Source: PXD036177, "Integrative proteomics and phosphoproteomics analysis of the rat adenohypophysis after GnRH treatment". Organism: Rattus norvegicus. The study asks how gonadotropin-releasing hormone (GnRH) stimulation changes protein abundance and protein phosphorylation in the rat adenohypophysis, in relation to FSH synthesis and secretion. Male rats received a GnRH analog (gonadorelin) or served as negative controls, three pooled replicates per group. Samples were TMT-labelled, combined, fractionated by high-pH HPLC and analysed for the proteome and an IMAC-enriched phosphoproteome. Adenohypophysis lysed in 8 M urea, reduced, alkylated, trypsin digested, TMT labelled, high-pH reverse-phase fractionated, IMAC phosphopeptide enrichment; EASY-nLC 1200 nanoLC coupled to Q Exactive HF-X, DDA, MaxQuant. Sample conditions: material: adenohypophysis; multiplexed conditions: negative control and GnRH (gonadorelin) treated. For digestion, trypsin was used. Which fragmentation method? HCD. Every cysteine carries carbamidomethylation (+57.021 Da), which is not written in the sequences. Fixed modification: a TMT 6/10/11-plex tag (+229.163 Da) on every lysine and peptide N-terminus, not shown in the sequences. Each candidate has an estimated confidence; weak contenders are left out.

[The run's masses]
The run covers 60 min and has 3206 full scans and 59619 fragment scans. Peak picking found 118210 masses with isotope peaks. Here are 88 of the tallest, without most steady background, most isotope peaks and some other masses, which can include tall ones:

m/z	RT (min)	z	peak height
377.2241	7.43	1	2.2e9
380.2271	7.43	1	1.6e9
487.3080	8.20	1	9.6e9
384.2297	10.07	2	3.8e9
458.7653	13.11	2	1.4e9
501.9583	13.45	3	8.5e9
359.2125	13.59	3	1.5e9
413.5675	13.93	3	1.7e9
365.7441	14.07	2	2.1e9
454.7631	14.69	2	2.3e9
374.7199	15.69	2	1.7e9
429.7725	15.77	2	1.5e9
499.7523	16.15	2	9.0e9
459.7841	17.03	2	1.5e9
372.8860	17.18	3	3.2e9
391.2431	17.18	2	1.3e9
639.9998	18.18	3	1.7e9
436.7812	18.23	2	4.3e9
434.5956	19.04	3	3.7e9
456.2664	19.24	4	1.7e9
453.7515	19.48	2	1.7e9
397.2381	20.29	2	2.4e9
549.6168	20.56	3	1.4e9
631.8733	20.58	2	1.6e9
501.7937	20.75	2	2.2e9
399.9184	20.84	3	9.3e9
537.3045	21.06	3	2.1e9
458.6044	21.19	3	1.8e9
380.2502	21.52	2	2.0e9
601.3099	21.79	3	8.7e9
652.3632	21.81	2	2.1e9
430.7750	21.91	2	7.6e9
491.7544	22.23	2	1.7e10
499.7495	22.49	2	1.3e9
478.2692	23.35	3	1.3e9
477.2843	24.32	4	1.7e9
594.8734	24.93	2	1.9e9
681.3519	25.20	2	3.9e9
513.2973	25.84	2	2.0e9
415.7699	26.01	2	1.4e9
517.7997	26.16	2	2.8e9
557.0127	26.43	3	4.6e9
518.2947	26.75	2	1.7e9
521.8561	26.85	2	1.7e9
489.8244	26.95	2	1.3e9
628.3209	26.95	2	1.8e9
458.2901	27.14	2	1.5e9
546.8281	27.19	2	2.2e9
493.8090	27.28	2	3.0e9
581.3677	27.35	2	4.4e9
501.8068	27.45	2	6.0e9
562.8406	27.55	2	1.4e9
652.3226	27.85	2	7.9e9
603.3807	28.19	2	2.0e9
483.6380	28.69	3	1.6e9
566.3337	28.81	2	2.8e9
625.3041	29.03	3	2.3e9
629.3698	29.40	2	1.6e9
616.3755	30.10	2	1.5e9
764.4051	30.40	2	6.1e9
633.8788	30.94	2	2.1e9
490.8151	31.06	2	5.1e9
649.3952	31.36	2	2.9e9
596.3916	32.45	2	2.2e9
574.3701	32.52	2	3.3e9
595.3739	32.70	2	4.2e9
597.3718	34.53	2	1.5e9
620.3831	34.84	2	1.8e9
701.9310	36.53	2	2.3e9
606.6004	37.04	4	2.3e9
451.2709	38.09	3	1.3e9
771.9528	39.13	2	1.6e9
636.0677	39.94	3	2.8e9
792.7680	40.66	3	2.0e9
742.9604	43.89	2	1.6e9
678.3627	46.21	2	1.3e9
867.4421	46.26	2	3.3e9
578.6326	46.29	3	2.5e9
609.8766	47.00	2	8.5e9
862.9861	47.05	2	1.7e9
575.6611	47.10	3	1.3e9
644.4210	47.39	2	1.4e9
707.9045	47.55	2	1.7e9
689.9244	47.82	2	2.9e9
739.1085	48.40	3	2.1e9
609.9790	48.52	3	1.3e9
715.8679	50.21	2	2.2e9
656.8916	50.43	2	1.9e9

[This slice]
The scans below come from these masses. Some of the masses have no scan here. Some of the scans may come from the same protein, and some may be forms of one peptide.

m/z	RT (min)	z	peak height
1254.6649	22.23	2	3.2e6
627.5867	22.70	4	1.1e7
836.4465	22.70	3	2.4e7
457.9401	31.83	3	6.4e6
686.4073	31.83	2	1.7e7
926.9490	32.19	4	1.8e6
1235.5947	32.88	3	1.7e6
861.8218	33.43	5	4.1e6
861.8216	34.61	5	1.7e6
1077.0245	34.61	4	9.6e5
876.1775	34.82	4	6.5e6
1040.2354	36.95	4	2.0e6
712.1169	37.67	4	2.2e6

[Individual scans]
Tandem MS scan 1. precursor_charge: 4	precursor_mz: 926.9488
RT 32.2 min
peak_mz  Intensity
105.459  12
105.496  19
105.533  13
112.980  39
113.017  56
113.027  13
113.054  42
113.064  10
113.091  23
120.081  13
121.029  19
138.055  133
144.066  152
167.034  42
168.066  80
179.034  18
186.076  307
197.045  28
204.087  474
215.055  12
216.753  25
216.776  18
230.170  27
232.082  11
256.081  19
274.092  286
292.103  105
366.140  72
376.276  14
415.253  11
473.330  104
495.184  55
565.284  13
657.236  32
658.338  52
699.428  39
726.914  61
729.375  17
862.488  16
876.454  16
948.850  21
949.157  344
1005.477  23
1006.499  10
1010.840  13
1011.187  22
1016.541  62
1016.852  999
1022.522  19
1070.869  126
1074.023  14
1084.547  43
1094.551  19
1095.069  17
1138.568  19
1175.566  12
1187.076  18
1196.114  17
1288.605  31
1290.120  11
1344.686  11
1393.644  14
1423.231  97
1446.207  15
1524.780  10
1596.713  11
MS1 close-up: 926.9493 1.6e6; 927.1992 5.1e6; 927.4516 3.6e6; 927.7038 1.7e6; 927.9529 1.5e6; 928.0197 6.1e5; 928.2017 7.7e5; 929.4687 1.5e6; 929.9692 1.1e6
Ions assigned: 376.276 [y1 +K], 473.330 [y2 +P], 699.428 [y4 +PE], 726.914 [y11++], 415.253 [b2 +GQ], 658.338 [b4 +QD], 729.375 [b5 +A], 876.454 [b6 +F], 1005.477 [b7 +E], 1393.644 [b11], 1074.023 [b18++], 1187.076 [b20++ +PE], 138.055 [HexNAc fragment oxonium], 144.066 [HexNAc fragment oxonium], 168.066 [HexNAc-2H2O oxonium], 186.076 [HexNAc-H2O oxonium], 204.087 [HexNAc oxonium], 274.092 [NeuAc-H2O oxonium], 292.103 [NeuAc oxonium], 366.140 [HexHexNAc oxonium], 657.236 [HexHexNAcNeuAc oxonium], 949.157 [Y0+++], 1016.852 [Y1+++], 1423.231 [Y0++], 1524.780 [Y1++], 120.081 [imm(F)], 230.170 [cleaved tag]
Proposed peptides:
1) GQQDAFEGTTEGPRPQAFPEPK and O-linked sugar of composition HexNAc2Hex1NeuAc1 (+859.307 Da), position not fixed by the fragments	90%
From: Chromogranin-A (Chga, P10354)

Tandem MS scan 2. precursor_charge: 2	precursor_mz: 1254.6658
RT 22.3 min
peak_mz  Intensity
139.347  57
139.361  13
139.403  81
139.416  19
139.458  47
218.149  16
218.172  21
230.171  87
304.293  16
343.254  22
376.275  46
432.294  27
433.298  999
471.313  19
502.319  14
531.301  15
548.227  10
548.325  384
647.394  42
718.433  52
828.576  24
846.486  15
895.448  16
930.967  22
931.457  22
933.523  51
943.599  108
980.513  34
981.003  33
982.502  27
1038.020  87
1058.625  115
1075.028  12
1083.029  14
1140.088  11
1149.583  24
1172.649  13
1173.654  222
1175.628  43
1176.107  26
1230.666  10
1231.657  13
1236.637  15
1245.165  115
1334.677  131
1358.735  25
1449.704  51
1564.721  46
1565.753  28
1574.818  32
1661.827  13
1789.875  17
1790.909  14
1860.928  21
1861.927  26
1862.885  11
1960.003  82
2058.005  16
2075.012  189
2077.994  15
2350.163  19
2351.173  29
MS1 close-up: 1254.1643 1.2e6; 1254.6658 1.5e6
Ions assigned: 376.275 [y1 +K], 433.298 [y2 +G], 548.325 [y3 +N[+0.9840]], 647.394 [y4 +V], 718.433 [y5 +A], 846.486 [y6 +Q], 933.523 [y7 +S], 1149.583 [y9 +SE], 1334.677 [y11 +GQ], 1449.704 [y12 +D], 1564.721 [y13 +D], 1083.029 [y16++ +QKD], 343.254 [b1 +I], 471.313 [b2 +Q], 828.576 [b3 +K], 943.599 [b4 +D], 1058.625 [b5 +D], 1173.654 [b6 +D], 1230.666 [b7 +G], 1358.735 [b8 +Q], 1574.818 [b10 +SE], 1661.827 [b11 +S], 1789.875 [b12 +Q], 895.448 [b12++], 1860.928 [b13 +A], 930.967 [b13++], 1960.003 [b14 +V], 980.513 [b14++], 2075.012 [b15 +N[+0.9840]], 1038.020 [b15++], 531.301 [y3-NH3], 2058.005 [b15-NH3], 1245.165 [prec-H2O++], 230.171 [cleaved tag], 1861.927 [b13 13C]
Proposed peptides:
1) IQKDDDGQSESQAVN[+0.9840]GK as its M+1 isotope	90%
From: Chromogranin-A (Chga, P10354)

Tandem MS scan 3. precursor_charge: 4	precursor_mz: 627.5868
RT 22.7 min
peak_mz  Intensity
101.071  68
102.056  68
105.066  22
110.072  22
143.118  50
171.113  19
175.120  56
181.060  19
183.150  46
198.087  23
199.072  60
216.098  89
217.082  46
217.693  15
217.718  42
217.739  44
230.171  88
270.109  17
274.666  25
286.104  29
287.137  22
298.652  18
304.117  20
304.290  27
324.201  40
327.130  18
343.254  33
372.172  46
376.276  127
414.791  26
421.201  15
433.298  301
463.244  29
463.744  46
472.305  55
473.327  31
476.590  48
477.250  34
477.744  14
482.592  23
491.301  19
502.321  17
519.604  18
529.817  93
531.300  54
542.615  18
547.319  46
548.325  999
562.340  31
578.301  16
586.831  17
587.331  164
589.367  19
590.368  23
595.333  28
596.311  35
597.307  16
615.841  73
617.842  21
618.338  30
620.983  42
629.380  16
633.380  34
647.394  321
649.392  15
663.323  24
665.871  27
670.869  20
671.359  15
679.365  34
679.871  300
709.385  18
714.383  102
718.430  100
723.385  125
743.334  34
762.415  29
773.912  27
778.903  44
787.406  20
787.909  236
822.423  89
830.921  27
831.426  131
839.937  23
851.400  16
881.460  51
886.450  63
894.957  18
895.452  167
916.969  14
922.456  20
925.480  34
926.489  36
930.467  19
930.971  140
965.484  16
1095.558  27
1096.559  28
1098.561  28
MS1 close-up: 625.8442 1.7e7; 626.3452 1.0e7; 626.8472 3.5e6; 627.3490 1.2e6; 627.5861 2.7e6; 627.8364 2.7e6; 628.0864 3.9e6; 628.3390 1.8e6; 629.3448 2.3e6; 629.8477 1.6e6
Ions assigned: 376.276 [y1 +K], 433.298 [y2 +G], 548.325 [y3 +N[+0.9840]], 274.666 [y3++], 647.394 [y4 +V], 324.201 [y4++], 718.430 [y5 +A], 343.254 [b1 +I], 414.791 [b3++ +QK], 472.305 [b4++ +D], 529.817 [b5++ +D], 587.331 [b6++ +D], 615.841 [b7++ +G], 679.871 [b8++ +Q], 723.385 [b9++ +S], 787.909 [b10++ +E], 831.426 [b11++ +S], 895.452 [b12++ +Q], 930.971 [b13++ +A], 531.300 [y3-NH3], 629.380 [y4-H2O], 670.869 [b8-H2O++], 671.359 [b8-NH3++], 714.383 [b9-H2O++], 778.903 [b10-H2O++], 822.423 [b11-H2O++], 886.450 [b12-H2O++], 922.456 [b13-NH3++], 143.118 [int AV-CO], 171.113 [int AV], 198.087 [int QS-H2O], 199.072 [int SE-H2O], 216.098 [int QS], 217.082 [int SE], 287.137 [int SQA], 101.071 [imm(Q)], 102.056 [imm(E)], 230.171 [cleaved tag]
Proposed peptides:
1) IQKDDDGQSESQAVN[+0.9840]GK	99%
From: Chromogranin-A (Chga, P10354)

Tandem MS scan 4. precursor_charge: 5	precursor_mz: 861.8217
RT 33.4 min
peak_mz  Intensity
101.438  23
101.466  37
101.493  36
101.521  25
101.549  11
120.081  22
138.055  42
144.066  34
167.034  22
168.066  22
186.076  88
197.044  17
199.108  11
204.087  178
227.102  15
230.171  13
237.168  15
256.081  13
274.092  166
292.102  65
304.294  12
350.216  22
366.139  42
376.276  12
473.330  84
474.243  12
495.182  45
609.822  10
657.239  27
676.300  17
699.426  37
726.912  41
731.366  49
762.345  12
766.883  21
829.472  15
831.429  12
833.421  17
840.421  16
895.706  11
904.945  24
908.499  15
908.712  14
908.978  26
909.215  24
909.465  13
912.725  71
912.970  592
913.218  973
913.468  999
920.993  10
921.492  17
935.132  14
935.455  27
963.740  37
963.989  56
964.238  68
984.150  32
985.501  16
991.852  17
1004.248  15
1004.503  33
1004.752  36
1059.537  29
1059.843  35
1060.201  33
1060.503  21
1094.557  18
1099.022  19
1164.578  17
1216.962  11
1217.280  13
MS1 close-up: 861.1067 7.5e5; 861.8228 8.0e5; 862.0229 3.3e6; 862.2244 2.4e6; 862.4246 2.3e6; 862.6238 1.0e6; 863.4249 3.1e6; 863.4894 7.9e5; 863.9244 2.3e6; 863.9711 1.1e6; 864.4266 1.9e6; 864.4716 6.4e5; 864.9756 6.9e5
Ions assigned: 376.276 [y1 +K], 473.330 [y2 +P], 237.168 [y2++], 699.426 [y4 +PE], 350.216 [y4++], 726.912 [y11++], 920.993 [y15++], 1094.557 [y18++ +AFE], 991.852 [y23+++], 474.243 [b2 +ED], 676.300 [b4 +SD], 609.822 [b7++ +KGQ], 731.366 [b9++ +QD], 766.883 [b10++ +A], 840.421 [b11++ +F], 904.945 [b12++ +E], 1099.022 [b16++], 935.132 [b22+++], 984.150 [b23+++ +F], 829.472 [y5-NH3], 138.055 [HexNAc fragment oxonium], 144.066 [HexNAc fragment oxonium], 168.066 [HexNAc-2H2O oxonium], 186.076 [HexNAc-H2O oxonium], 204.087 [HexNAc oxonium], 274.092 [NeuAc-H2O oxonium], 292.102 [NeuAc oxonium], 366.139 [HexHexNAc oxonium], 657.239 [HexHexNAcNeuAc oxonium], 912.970 [Y0++++], 963.740 [Y1++++], 1216.962 [Y0+++], 120.081 [imm(F)], 230.171 [cleaved tag], 913.218 [Y0++++ 13C], 913.468 [Y0++++ 13C2], 921.492 [y15++ 13C], 963.989 [Y1++++ 13C], 964.238 [Y1++++ 13C2]
Proposed peptides:
1) EDSDKGQQDAFEGTTEGPRPQAFPEPK with O-linked sugar of composition HexNAc1Hex1NeuAc1 (+656.228 Da) (unlocalised)	90%
From: Chromogranin-A (Chga, P10354)

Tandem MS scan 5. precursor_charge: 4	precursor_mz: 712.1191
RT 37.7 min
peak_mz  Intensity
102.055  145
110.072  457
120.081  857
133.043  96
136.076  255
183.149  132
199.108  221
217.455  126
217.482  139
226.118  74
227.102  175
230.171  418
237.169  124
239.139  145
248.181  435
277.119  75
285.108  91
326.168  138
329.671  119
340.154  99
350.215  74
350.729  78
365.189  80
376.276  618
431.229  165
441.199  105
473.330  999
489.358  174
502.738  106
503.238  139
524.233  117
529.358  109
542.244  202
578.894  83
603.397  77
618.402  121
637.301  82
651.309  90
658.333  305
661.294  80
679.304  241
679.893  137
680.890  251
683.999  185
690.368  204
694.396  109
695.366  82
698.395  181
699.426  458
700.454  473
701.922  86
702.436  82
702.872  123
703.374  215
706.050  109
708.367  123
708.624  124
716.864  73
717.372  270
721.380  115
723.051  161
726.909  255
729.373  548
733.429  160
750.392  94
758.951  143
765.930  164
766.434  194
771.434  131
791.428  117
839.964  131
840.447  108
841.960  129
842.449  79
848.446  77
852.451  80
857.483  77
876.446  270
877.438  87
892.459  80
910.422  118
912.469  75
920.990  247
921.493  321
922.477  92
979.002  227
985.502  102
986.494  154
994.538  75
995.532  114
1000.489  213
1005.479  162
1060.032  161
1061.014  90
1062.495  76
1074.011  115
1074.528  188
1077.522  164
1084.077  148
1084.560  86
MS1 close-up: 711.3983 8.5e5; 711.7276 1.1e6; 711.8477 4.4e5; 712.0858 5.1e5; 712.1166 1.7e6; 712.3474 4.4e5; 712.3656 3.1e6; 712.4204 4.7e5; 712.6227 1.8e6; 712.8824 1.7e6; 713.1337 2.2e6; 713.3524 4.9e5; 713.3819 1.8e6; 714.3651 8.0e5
Ions assigned: 376.276 [y1 +K], 473.330 [y2 +P], 237.169 [y2++], 699.426 [y4 +PE], 350.215 [y4++], 698.395 [y10++], 726.909 [y11++ +G], 791.428 [y12++ +E], 841.960 [y13++ +T], 920.990 [y15++ +GT], 985.502 [y16++ +E], 658.333 [b4], 729.373 [b5 +A], 876.446 [b6 +F], 1005.479 [b7 +E], 1062.495 [b8 +G], 1000.489 [b17++], 1074.011 [b18++ +F], 912.469 [y15-NH3++], 848.446 [a6], 102.055 [imm(E)], 120.081 [imm(F)], 230.171 [cleaved tag], 921.493 [y15++ 13C]
Proposed peptides:
1) GQQDAFEGTTEGPRPQAFPEPK	99%
From: Chromogranin-A (Chga, P10354)

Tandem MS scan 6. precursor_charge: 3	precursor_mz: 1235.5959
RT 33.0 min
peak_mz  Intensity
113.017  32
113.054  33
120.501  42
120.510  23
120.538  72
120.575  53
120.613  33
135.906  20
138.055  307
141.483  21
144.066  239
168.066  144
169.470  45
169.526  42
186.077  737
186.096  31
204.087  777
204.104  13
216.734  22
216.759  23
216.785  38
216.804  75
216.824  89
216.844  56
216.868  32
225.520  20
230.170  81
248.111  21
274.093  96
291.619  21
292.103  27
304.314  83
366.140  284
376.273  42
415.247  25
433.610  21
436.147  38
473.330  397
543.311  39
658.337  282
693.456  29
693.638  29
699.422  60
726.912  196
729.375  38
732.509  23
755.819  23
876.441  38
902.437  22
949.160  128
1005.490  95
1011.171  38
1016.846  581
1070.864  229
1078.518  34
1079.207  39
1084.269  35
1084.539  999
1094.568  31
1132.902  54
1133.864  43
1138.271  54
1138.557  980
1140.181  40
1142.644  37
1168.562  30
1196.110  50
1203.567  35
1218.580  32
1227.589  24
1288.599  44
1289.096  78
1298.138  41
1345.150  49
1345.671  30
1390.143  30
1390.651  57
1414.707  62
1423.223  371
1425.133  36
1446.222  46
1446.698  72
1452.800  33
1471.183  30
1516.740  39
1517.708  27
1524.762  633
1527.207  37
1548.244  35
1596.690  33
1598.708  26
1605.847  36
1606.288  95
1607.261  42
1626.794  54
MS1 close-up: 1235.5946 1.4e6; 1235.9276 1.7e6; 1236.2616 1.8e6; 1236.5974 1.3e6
Ions assigned: 376.273 [y1 +K], 473.330 [y2 +P], 699.422 [y4 +PE], 1142.644 [y8], 1452.800 [y11 +GPR], 726.912 [y11++], 1094.568 [y18++], 415.247 [b2 +GQ], 543.311 [b3 +Q], 658.337 [b4 +D], 729.375 [b5 +A], 876.441 [b6 +F], 1005.490 [b7 +E], 138.055 [HexNAc fragment oxonium], 144.066 [HexNAc fragment oxonium], 168.066 [HexNAc-2H2O oxonium], 186.077 [HexNAc-H2O oxonium], 204.087 [HexNAc oxonium], 274.093 [NeuAc-H2O oxonium], 292.103 [NeuAc oxonium], 366.140 [HexHexNAc oxonium], 949.160 [Y0+++], 1016.846 [Y1+++], 1423.223 [Y0++], 1524.762 [Y1++], 230.170 [cleaved tag]
Proposed peptides:
1) GQQDAFEGTTEGPRPQAFPEPK, carrying O-linked sugar of composition HexNAc2Hex1NeuAc1 (+859.307 Da) at an undetermined site	90%
From: Chromogranin-A (Chga, P10354)

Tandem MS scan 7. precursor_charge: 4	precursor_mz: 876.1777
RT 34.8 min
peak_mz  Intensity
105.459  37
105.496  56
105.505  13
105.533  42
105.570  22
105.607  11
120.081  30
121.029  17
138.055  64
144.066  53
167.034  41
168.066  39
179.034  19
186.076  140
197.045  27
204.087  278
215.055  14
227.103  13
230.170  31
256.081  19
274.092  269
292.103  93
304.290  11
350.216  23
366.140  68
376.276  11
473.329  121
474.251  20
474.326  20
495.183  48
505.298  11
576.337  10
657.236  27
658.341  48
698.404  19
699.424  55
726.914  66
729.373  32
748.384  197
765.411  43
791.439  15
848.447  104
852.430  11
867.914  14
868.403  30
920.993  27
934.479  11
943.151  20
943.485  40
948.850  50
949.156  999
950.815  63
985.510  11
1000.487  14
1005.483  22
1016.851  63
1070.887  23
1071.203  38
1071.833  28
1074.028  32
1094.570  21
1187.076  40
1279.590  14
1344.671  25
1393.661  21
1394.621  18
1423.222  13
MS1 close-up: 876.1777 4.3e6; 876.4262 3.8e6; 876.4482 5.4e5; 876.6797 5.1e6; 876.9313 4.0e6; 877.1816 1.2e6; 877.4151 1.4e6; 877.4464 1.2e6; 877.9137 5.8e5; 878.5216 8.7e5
Ions assigned: 376.276 [y1 +K], 473.329 [y2 +P], 699.424 [y4 +PE], 350.216 [y4++], 698.404 [y10++], 726.914 [y11++ +G], 791.439 [y12++ +E], 920.993 [y15++ +GTT], 985.510 [y16++ +E], 1094.570 [y18++ +AF], 658.341 [b4], 729.373 [b5 +A], 1005.483 [b7 +FE], 1393.661 [b11], 852.430 [b14++ +GPR], 1000.487 [b17++ +PQA], 1074.028 [b18++ +F], 1187.076 [b20++ +PE], 138.055 [HexNAc fragment oxonium], 144.066 [HexNAc fragment oxonium], 168.066 [HexNAc-2H2O oxonium], 186.076 [HexNAc-H2O oxonium], 204.087 [HexNAc oxonium], 274.092 [NeuAc-H2O oxonium], 292.103 [NeuAc oxonium], 366.140 [HexHexNAc oxonium], 657.236 [HexHexNAcNeuAc oxonium], 949.156 [Y0+++], 1016.851 [Y1+++], 1423.222 [Y0++], 227.103 [int PE], 120.081 [imm(F)], 230.170 [cleaved tag]
Proposed peptides:
1) GQQDAFEGTTEGPRPQAFPEPK and O-linked sugar of composition HexNAc1Hex1NeuAc1 (+656.228 Da), position not fixed by the fragments	90%
From: Chromogranin-A (Chga, P10354)

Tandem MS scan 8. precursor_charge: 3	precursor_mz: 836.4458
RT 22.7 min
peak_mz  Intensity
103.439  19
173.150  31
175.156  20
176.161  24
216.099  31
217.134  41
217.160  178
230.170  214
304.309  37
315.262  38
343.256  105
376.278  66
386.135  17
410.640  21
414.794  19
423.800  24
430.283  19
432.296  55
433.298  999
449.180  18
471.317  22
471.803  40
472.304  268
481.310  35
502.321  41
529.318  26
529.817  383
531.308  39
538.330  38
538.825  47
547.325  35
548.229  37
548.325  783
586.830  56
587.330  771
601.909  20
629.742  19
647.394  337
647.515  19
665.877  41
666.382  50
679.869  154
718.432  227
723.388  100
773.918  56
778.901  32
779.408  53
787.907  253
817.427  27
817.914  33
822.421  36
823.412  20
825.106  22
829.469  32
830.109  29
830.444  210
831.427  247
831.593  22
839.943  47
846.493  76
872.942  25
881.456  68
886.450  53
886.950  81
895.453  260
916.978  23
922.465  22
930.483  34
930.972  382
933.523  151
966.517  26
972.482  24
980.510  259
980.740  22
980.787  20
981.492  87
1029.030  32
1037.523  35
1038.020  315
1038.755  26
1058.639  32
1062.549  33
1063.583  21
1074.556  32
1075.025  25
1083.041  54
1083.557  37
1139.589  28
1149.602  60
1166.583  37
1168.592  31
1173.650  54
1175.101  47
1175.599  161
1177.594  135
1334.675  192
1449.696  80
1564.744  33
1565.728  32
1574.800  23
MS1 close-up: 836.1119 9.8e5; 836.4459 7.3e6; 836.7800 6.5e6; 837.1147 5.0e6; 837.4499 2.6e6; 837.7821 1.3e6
The same neutral mass as scan 3, in a different charge state and at about the same time. Recurring here: that scan's b11++, b12++, b13++, y1, y2, y3, y4 and y5.
Ions assigned: 376.278 [y1 +K], 433.298 [y2 +G], 548.325 [y3 +N[+0.9840]], 647.394 [y4 +V], 718.432 [y5 +A], 846.493 [y6 +Q], 933.523 [y7 +S], 1149.602 [y9 +SE], 1334.675 [y11 +GQ], 1449.696 [y12 +D], 1564.744 [y13 +D], 1083.041 [y16++ +QKD], 343.256 [b1 +I], 471.317 [b2 +Q], 414.794 [b3++ +K], 472.304 [b4++ +D], 1058.639 [b5 +D], 529.817 [b5++], 1173.650 [b6 +D], 587.330 [b6++], 679.869 [b8++ +GQ], 723.388 [b9++ +S], 1574.800 [b10 +E], 787.907 [b10++], 831.427 [b11++ +S], 895.453 [b12++ +Q], 930.972 [b13++ +A], 980.510 [b14++ +V], 1038.020 [b15++ +N[+0.9840]], 829.469 [y6-NH3], 778.901 [b10-H2O++], 822.421 [b11-H2O++], 886.450 [b12-H2O++], 886.950 [b12-NH3++], 922.465 [b13-NH3++], 315.262 [a1], 830.444 [prec-H2O+++], 216.099 [int QS], 230.170 [cleaved tag], 779.408 [b10-H2O++ 13C]
Proposed peptides:
1) IQKDDDGQSESQAVN[+0.9840]GK	99%
From: Chromogranin-A (Chga, P10354)

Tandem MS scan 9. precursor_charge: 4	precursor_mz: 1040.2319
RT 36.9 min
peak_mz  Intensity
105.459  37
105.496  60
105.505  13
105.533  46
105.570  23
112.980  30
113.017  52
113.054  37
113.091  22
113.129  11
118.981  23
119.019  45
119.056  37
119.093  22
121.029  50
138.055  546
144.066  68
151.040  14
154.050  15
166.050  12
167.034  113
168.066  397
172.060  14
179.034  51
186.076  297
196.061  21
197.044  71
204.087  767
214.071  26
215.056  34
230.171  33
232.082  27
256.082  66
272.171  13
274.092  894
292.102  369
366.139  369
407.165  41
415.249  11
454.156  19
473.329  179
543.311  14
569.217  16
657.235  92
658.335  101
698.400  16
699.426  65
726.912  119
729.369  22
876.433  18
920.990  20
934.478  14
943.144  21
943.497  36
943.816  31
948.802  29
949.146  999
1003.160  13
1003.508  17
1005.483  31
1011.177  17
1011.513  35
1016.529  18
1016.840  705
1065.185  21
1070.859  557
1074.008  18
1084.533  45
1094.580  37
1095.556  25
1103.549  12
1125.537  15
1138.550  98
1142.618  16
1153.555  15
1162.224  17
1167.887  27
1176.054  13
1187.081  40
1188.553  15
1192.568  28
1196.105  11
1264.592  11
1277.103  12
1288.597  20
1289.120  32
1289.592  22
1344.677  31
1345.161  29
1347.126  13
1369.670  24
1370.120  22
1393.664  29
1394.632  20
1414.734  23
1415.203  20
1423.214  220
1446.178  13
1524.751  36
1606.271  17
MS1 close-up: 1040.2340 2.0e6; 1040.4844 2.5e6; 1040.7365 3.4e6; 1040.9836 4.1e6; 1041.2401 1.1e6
Ions assigned: 473.329 [y2 +PK], 699.426 [y4 +PE], 698.400 [y10++], 726.912 [y11++ +G], 920.990 [y15++], 1094.580 [y18++ +AFE], 415.249 [b2 +GQ], 543.311 [b3 +Q], 658.335 [b4 +D], 729.369 [b5 +A], 876.433 [b6 +F], 1005.483 [b7 +E], 1264.592 [b10 +GTT], 1393.664 [b11 +E], 1074.008 [b18++], 1187.081 [b20++ +PE], 138.055 [HexNAc fragment oxonium], 144.066 [HexNAc fragment oxonium], 168.066 [HexNAc-2H2O oxonium], 186.076 [HexNAc-H2O oxonium], 204.087 [HexNAc oxonium], 274.092 [NeuAc-H2O oxonium], 292.102 [NeuAc oxonium], 366.139 [HexHexNAc oxonium], 657.235 [HexHexNAcNeuAc oxonium], 949.146 [Y0+++], 1016.840 [Y1+++], 1423.214 [Y0++], 1524.751 [Y1++], 230.171 [cleaved tag]
Proposed peptides:
1) GQQDAFEGTTEGPRPQAFPEPK with O-linked sugar of composition HexNAc2Hex2NeuAc2 (+1312.455 Da); the site is not settled	90%
From: Chromogranin-A (Chga, P10354)

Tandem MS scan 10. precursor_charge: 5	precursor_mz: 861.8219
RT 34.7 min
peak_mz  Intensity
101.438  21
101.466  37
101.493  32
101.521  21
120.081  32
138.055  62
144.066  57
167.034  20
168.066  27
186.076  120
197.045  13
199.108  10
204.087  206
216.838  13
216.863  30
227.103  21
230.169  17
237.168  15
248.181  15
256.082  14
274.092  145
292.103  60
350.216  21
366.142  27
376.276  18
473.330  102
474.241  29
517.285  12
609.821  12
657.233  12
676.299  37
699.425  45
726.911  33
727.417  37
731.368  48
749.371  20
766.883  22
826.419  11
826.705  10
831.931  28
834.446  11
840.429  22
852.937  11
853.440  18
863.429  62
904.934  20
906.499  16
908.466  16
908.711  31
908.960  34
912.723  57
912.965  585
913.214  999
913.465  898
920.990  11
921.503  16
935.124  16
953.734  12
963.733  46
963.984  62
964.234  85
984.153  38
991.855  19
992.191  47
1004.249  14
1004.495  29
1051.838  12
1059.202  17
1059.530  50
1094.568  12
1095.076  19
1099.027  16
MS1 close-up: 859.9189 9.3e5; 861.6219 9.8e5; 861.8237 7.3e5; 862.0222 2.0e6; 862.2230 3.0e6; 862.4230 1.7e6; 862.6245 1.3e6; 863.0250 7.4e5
Ions assigned: 376.276 [y1 +K], 473.330 [y2 +P], 237.168 [y2++], 699.425 [y4 +PE], 350.216 [y4++], 726.911 [y11++], 920.990 [y15++], 1094.568 [y18++ +AFE], 991.855 [y23+++], 1059.202 [y25+++ +SD], 474.241 [b2 +ED], 676.299 [b4 +SD], 517.285 [b5++ +K], 609.821 [b7++ +GQ], 731.368 [b9++ +QD], 766.883 [b10++ +A], 904.934 [b12++ +FE], 1099.027 [b16++], 935.124 [b22+++], 984.153 [b23+++ +F], 138.055 [HexNAc fragment oxonium], 144.066 [HexNAc fragment oxonium], 168.066 [HexNAc-2H2O oxonium], 186.076 [HexNAc-H2O oxonium], 204.087 [HexNAc oxonium], 274.092 [NeuAc-H2O oxonium], 292.103 [NeuAc oxonium], 366.142 [HexHexNAc oxonium], 657.233 [HexHexNAcNeuAc oxonium], 912.965 [Y0++++], 963.733 [Y1++++], 199.108 [int PE-CO], 227.103 [int PE], 120.081 [imm(F)], 230.169 [cleaved tag], 727.417 [y11++ 13C], 913.214 [Y0++++ 13C], 913.465 [Y0++++ 13C2], 963.984 [Y1++++ 13C], 964.234 [Y1++++ 13C2], 992.191 [y23+++ 13C], 1059.530 [y25+++ 13C], 1095.076 [y18++ 13C]
Proposed peptides:
1) EDSDKGQQDAFEGTTEGPRPQAFPEPK, carrying O-linked sugar of composition HexNAc1Hex1NeuAc1 (+656.228 Da) at an undetermined site	90%
From: Chromogranin-A (Chga, P10354)

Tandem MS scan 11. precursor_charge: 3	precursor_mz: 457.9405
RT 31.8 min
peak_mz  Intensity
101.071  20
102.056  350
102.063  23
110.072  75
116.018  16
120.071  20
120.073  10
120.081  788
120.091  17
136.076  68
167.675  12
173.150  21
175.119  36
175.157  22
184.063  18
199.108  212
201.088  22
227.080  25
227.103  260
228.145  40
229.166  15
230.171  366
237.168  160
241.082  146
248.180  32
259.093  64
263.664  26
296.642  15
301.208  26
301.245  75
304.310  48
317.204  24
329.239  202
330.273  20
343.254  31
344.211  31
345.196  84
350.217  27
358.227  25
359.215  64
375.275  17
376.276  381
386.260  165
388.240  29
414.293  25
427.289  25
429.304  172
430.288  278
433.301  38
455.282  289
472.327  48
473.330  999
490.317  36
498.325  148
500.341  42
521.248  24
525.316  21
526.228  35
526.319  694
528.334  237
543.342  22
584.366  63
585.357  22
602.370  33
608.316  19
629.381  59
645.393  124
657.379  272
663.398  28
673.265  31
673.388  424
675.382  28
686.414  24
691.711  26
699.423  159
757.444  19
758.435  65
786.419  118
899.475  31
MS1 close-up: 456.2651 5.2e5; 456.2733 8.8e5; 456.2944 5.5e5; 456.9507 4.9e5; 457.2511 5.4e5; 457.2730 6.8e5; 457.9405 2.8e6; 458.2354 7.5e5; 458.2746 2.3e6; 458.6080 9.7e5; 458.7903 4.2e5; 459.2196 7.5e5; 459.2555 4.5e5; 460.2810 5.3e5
Against scan 5, the neutral mass is about 1473.65 Da lighter. Shared peaks include that scan's y1, y2, y2++, y4 and y4++.
Ions assigned: 376.276 [y1 +K], 473.330 [y2 +P], 237.168 [y2++], 602.370 [y3 +E], 699.423 [y4 +P], 350.217 [y4++], 455.282 [b2 +PQ], 526.319 [b3 +A], 673.388 [b4 +F], 899.475 [b6 +PE], 584.366 [y3-H2O], 427.289 [a2], 498.325 [a3], 645.393 [a4], 199.108 [int PE-CO], 227.103 [int PE], 101.071 [imm(Q)], 102.056 [imm(E)], 120.081 [imm(F)], 230.171 [cleaved tag]
Proposed peptides:
1) PQAFPEPK	99%
From: Chromogranin-A (Chga, P10354)

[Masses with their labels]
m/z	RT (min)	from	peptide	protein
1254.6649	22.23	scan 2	IQKDDDGQSESQAVN[+0.9840]GK as its M+1 isotope	Chga
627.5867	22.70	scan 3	IQKDDDGQSESQAVN[+0.9840]GK	Chga
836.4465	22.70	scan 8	IQKDDDGQSESQAVN[+0.9840]GK	Chga
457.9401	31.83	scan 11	PQAFPEPK	Chga
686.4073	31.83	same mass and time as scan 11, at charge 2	PQAFPEPK	Chga
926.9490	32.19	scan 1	GQQDAFEGTTEGPRPQAFPEPK and O-linked sugar of composition HexNAc2Hex1NeuAc1 (+859.307 Da), position not fixed by the fragments	Chga
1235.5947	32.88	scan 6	GQQDAFEGTTEGPRPQAFPEPK and O-linked sugar of composition HexNAc2Hex1NeuAc1 (+859.307 Da), position not fixed by the fragments	Chga
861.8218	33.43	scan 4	EDSDKGQQDAFEGTTEGPRPQAFPEPK with O-linked sugar of composition HexNAc1Hex1NeuAc1 (+656.228 Da); the site is not settled	Chga
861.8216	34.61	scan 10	EDSDKGQQDAFEGTTEGPRPQAFPEPK + O-linked sugar of composition HexNAc1Hex1NeuAc1 (+656.228 Da) (site open)	Chga
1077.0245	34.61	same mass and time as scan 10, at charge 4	EDSDKGQQDAFEGTTEGPRPQAFPEPK plus O-linked sugar of composition HexNAc1Hex1NeuAc1 (+656.228 Da), site not determined	Chga
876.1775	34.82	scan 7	GQQDAFEGTTEGPRPQAFPEPK plus O-linked sugar of composition HexNAc1Hex1NeuAc1 (+656.228 Da), site not determined	Chga
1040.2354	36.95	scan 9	GQQDAFEGTTEGPRPQAFPEPK, carrying O-linked sugar of composition HexNAc2Hex2NeuAc2 (+1312.455 Da) at an undetermined site	Chga
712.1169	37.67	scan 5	GQQDAFEGTTEGPRPQAFPEPK	Chga

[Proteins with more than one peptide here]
- Scans 1, 2, 3, 4, 5, 6, 7, 8, 9, 10 and 11: 4 peptides of Chromogranin-A (Chga, P10354). These scans cover residues 149-175 and 278-294 of its 466 residues.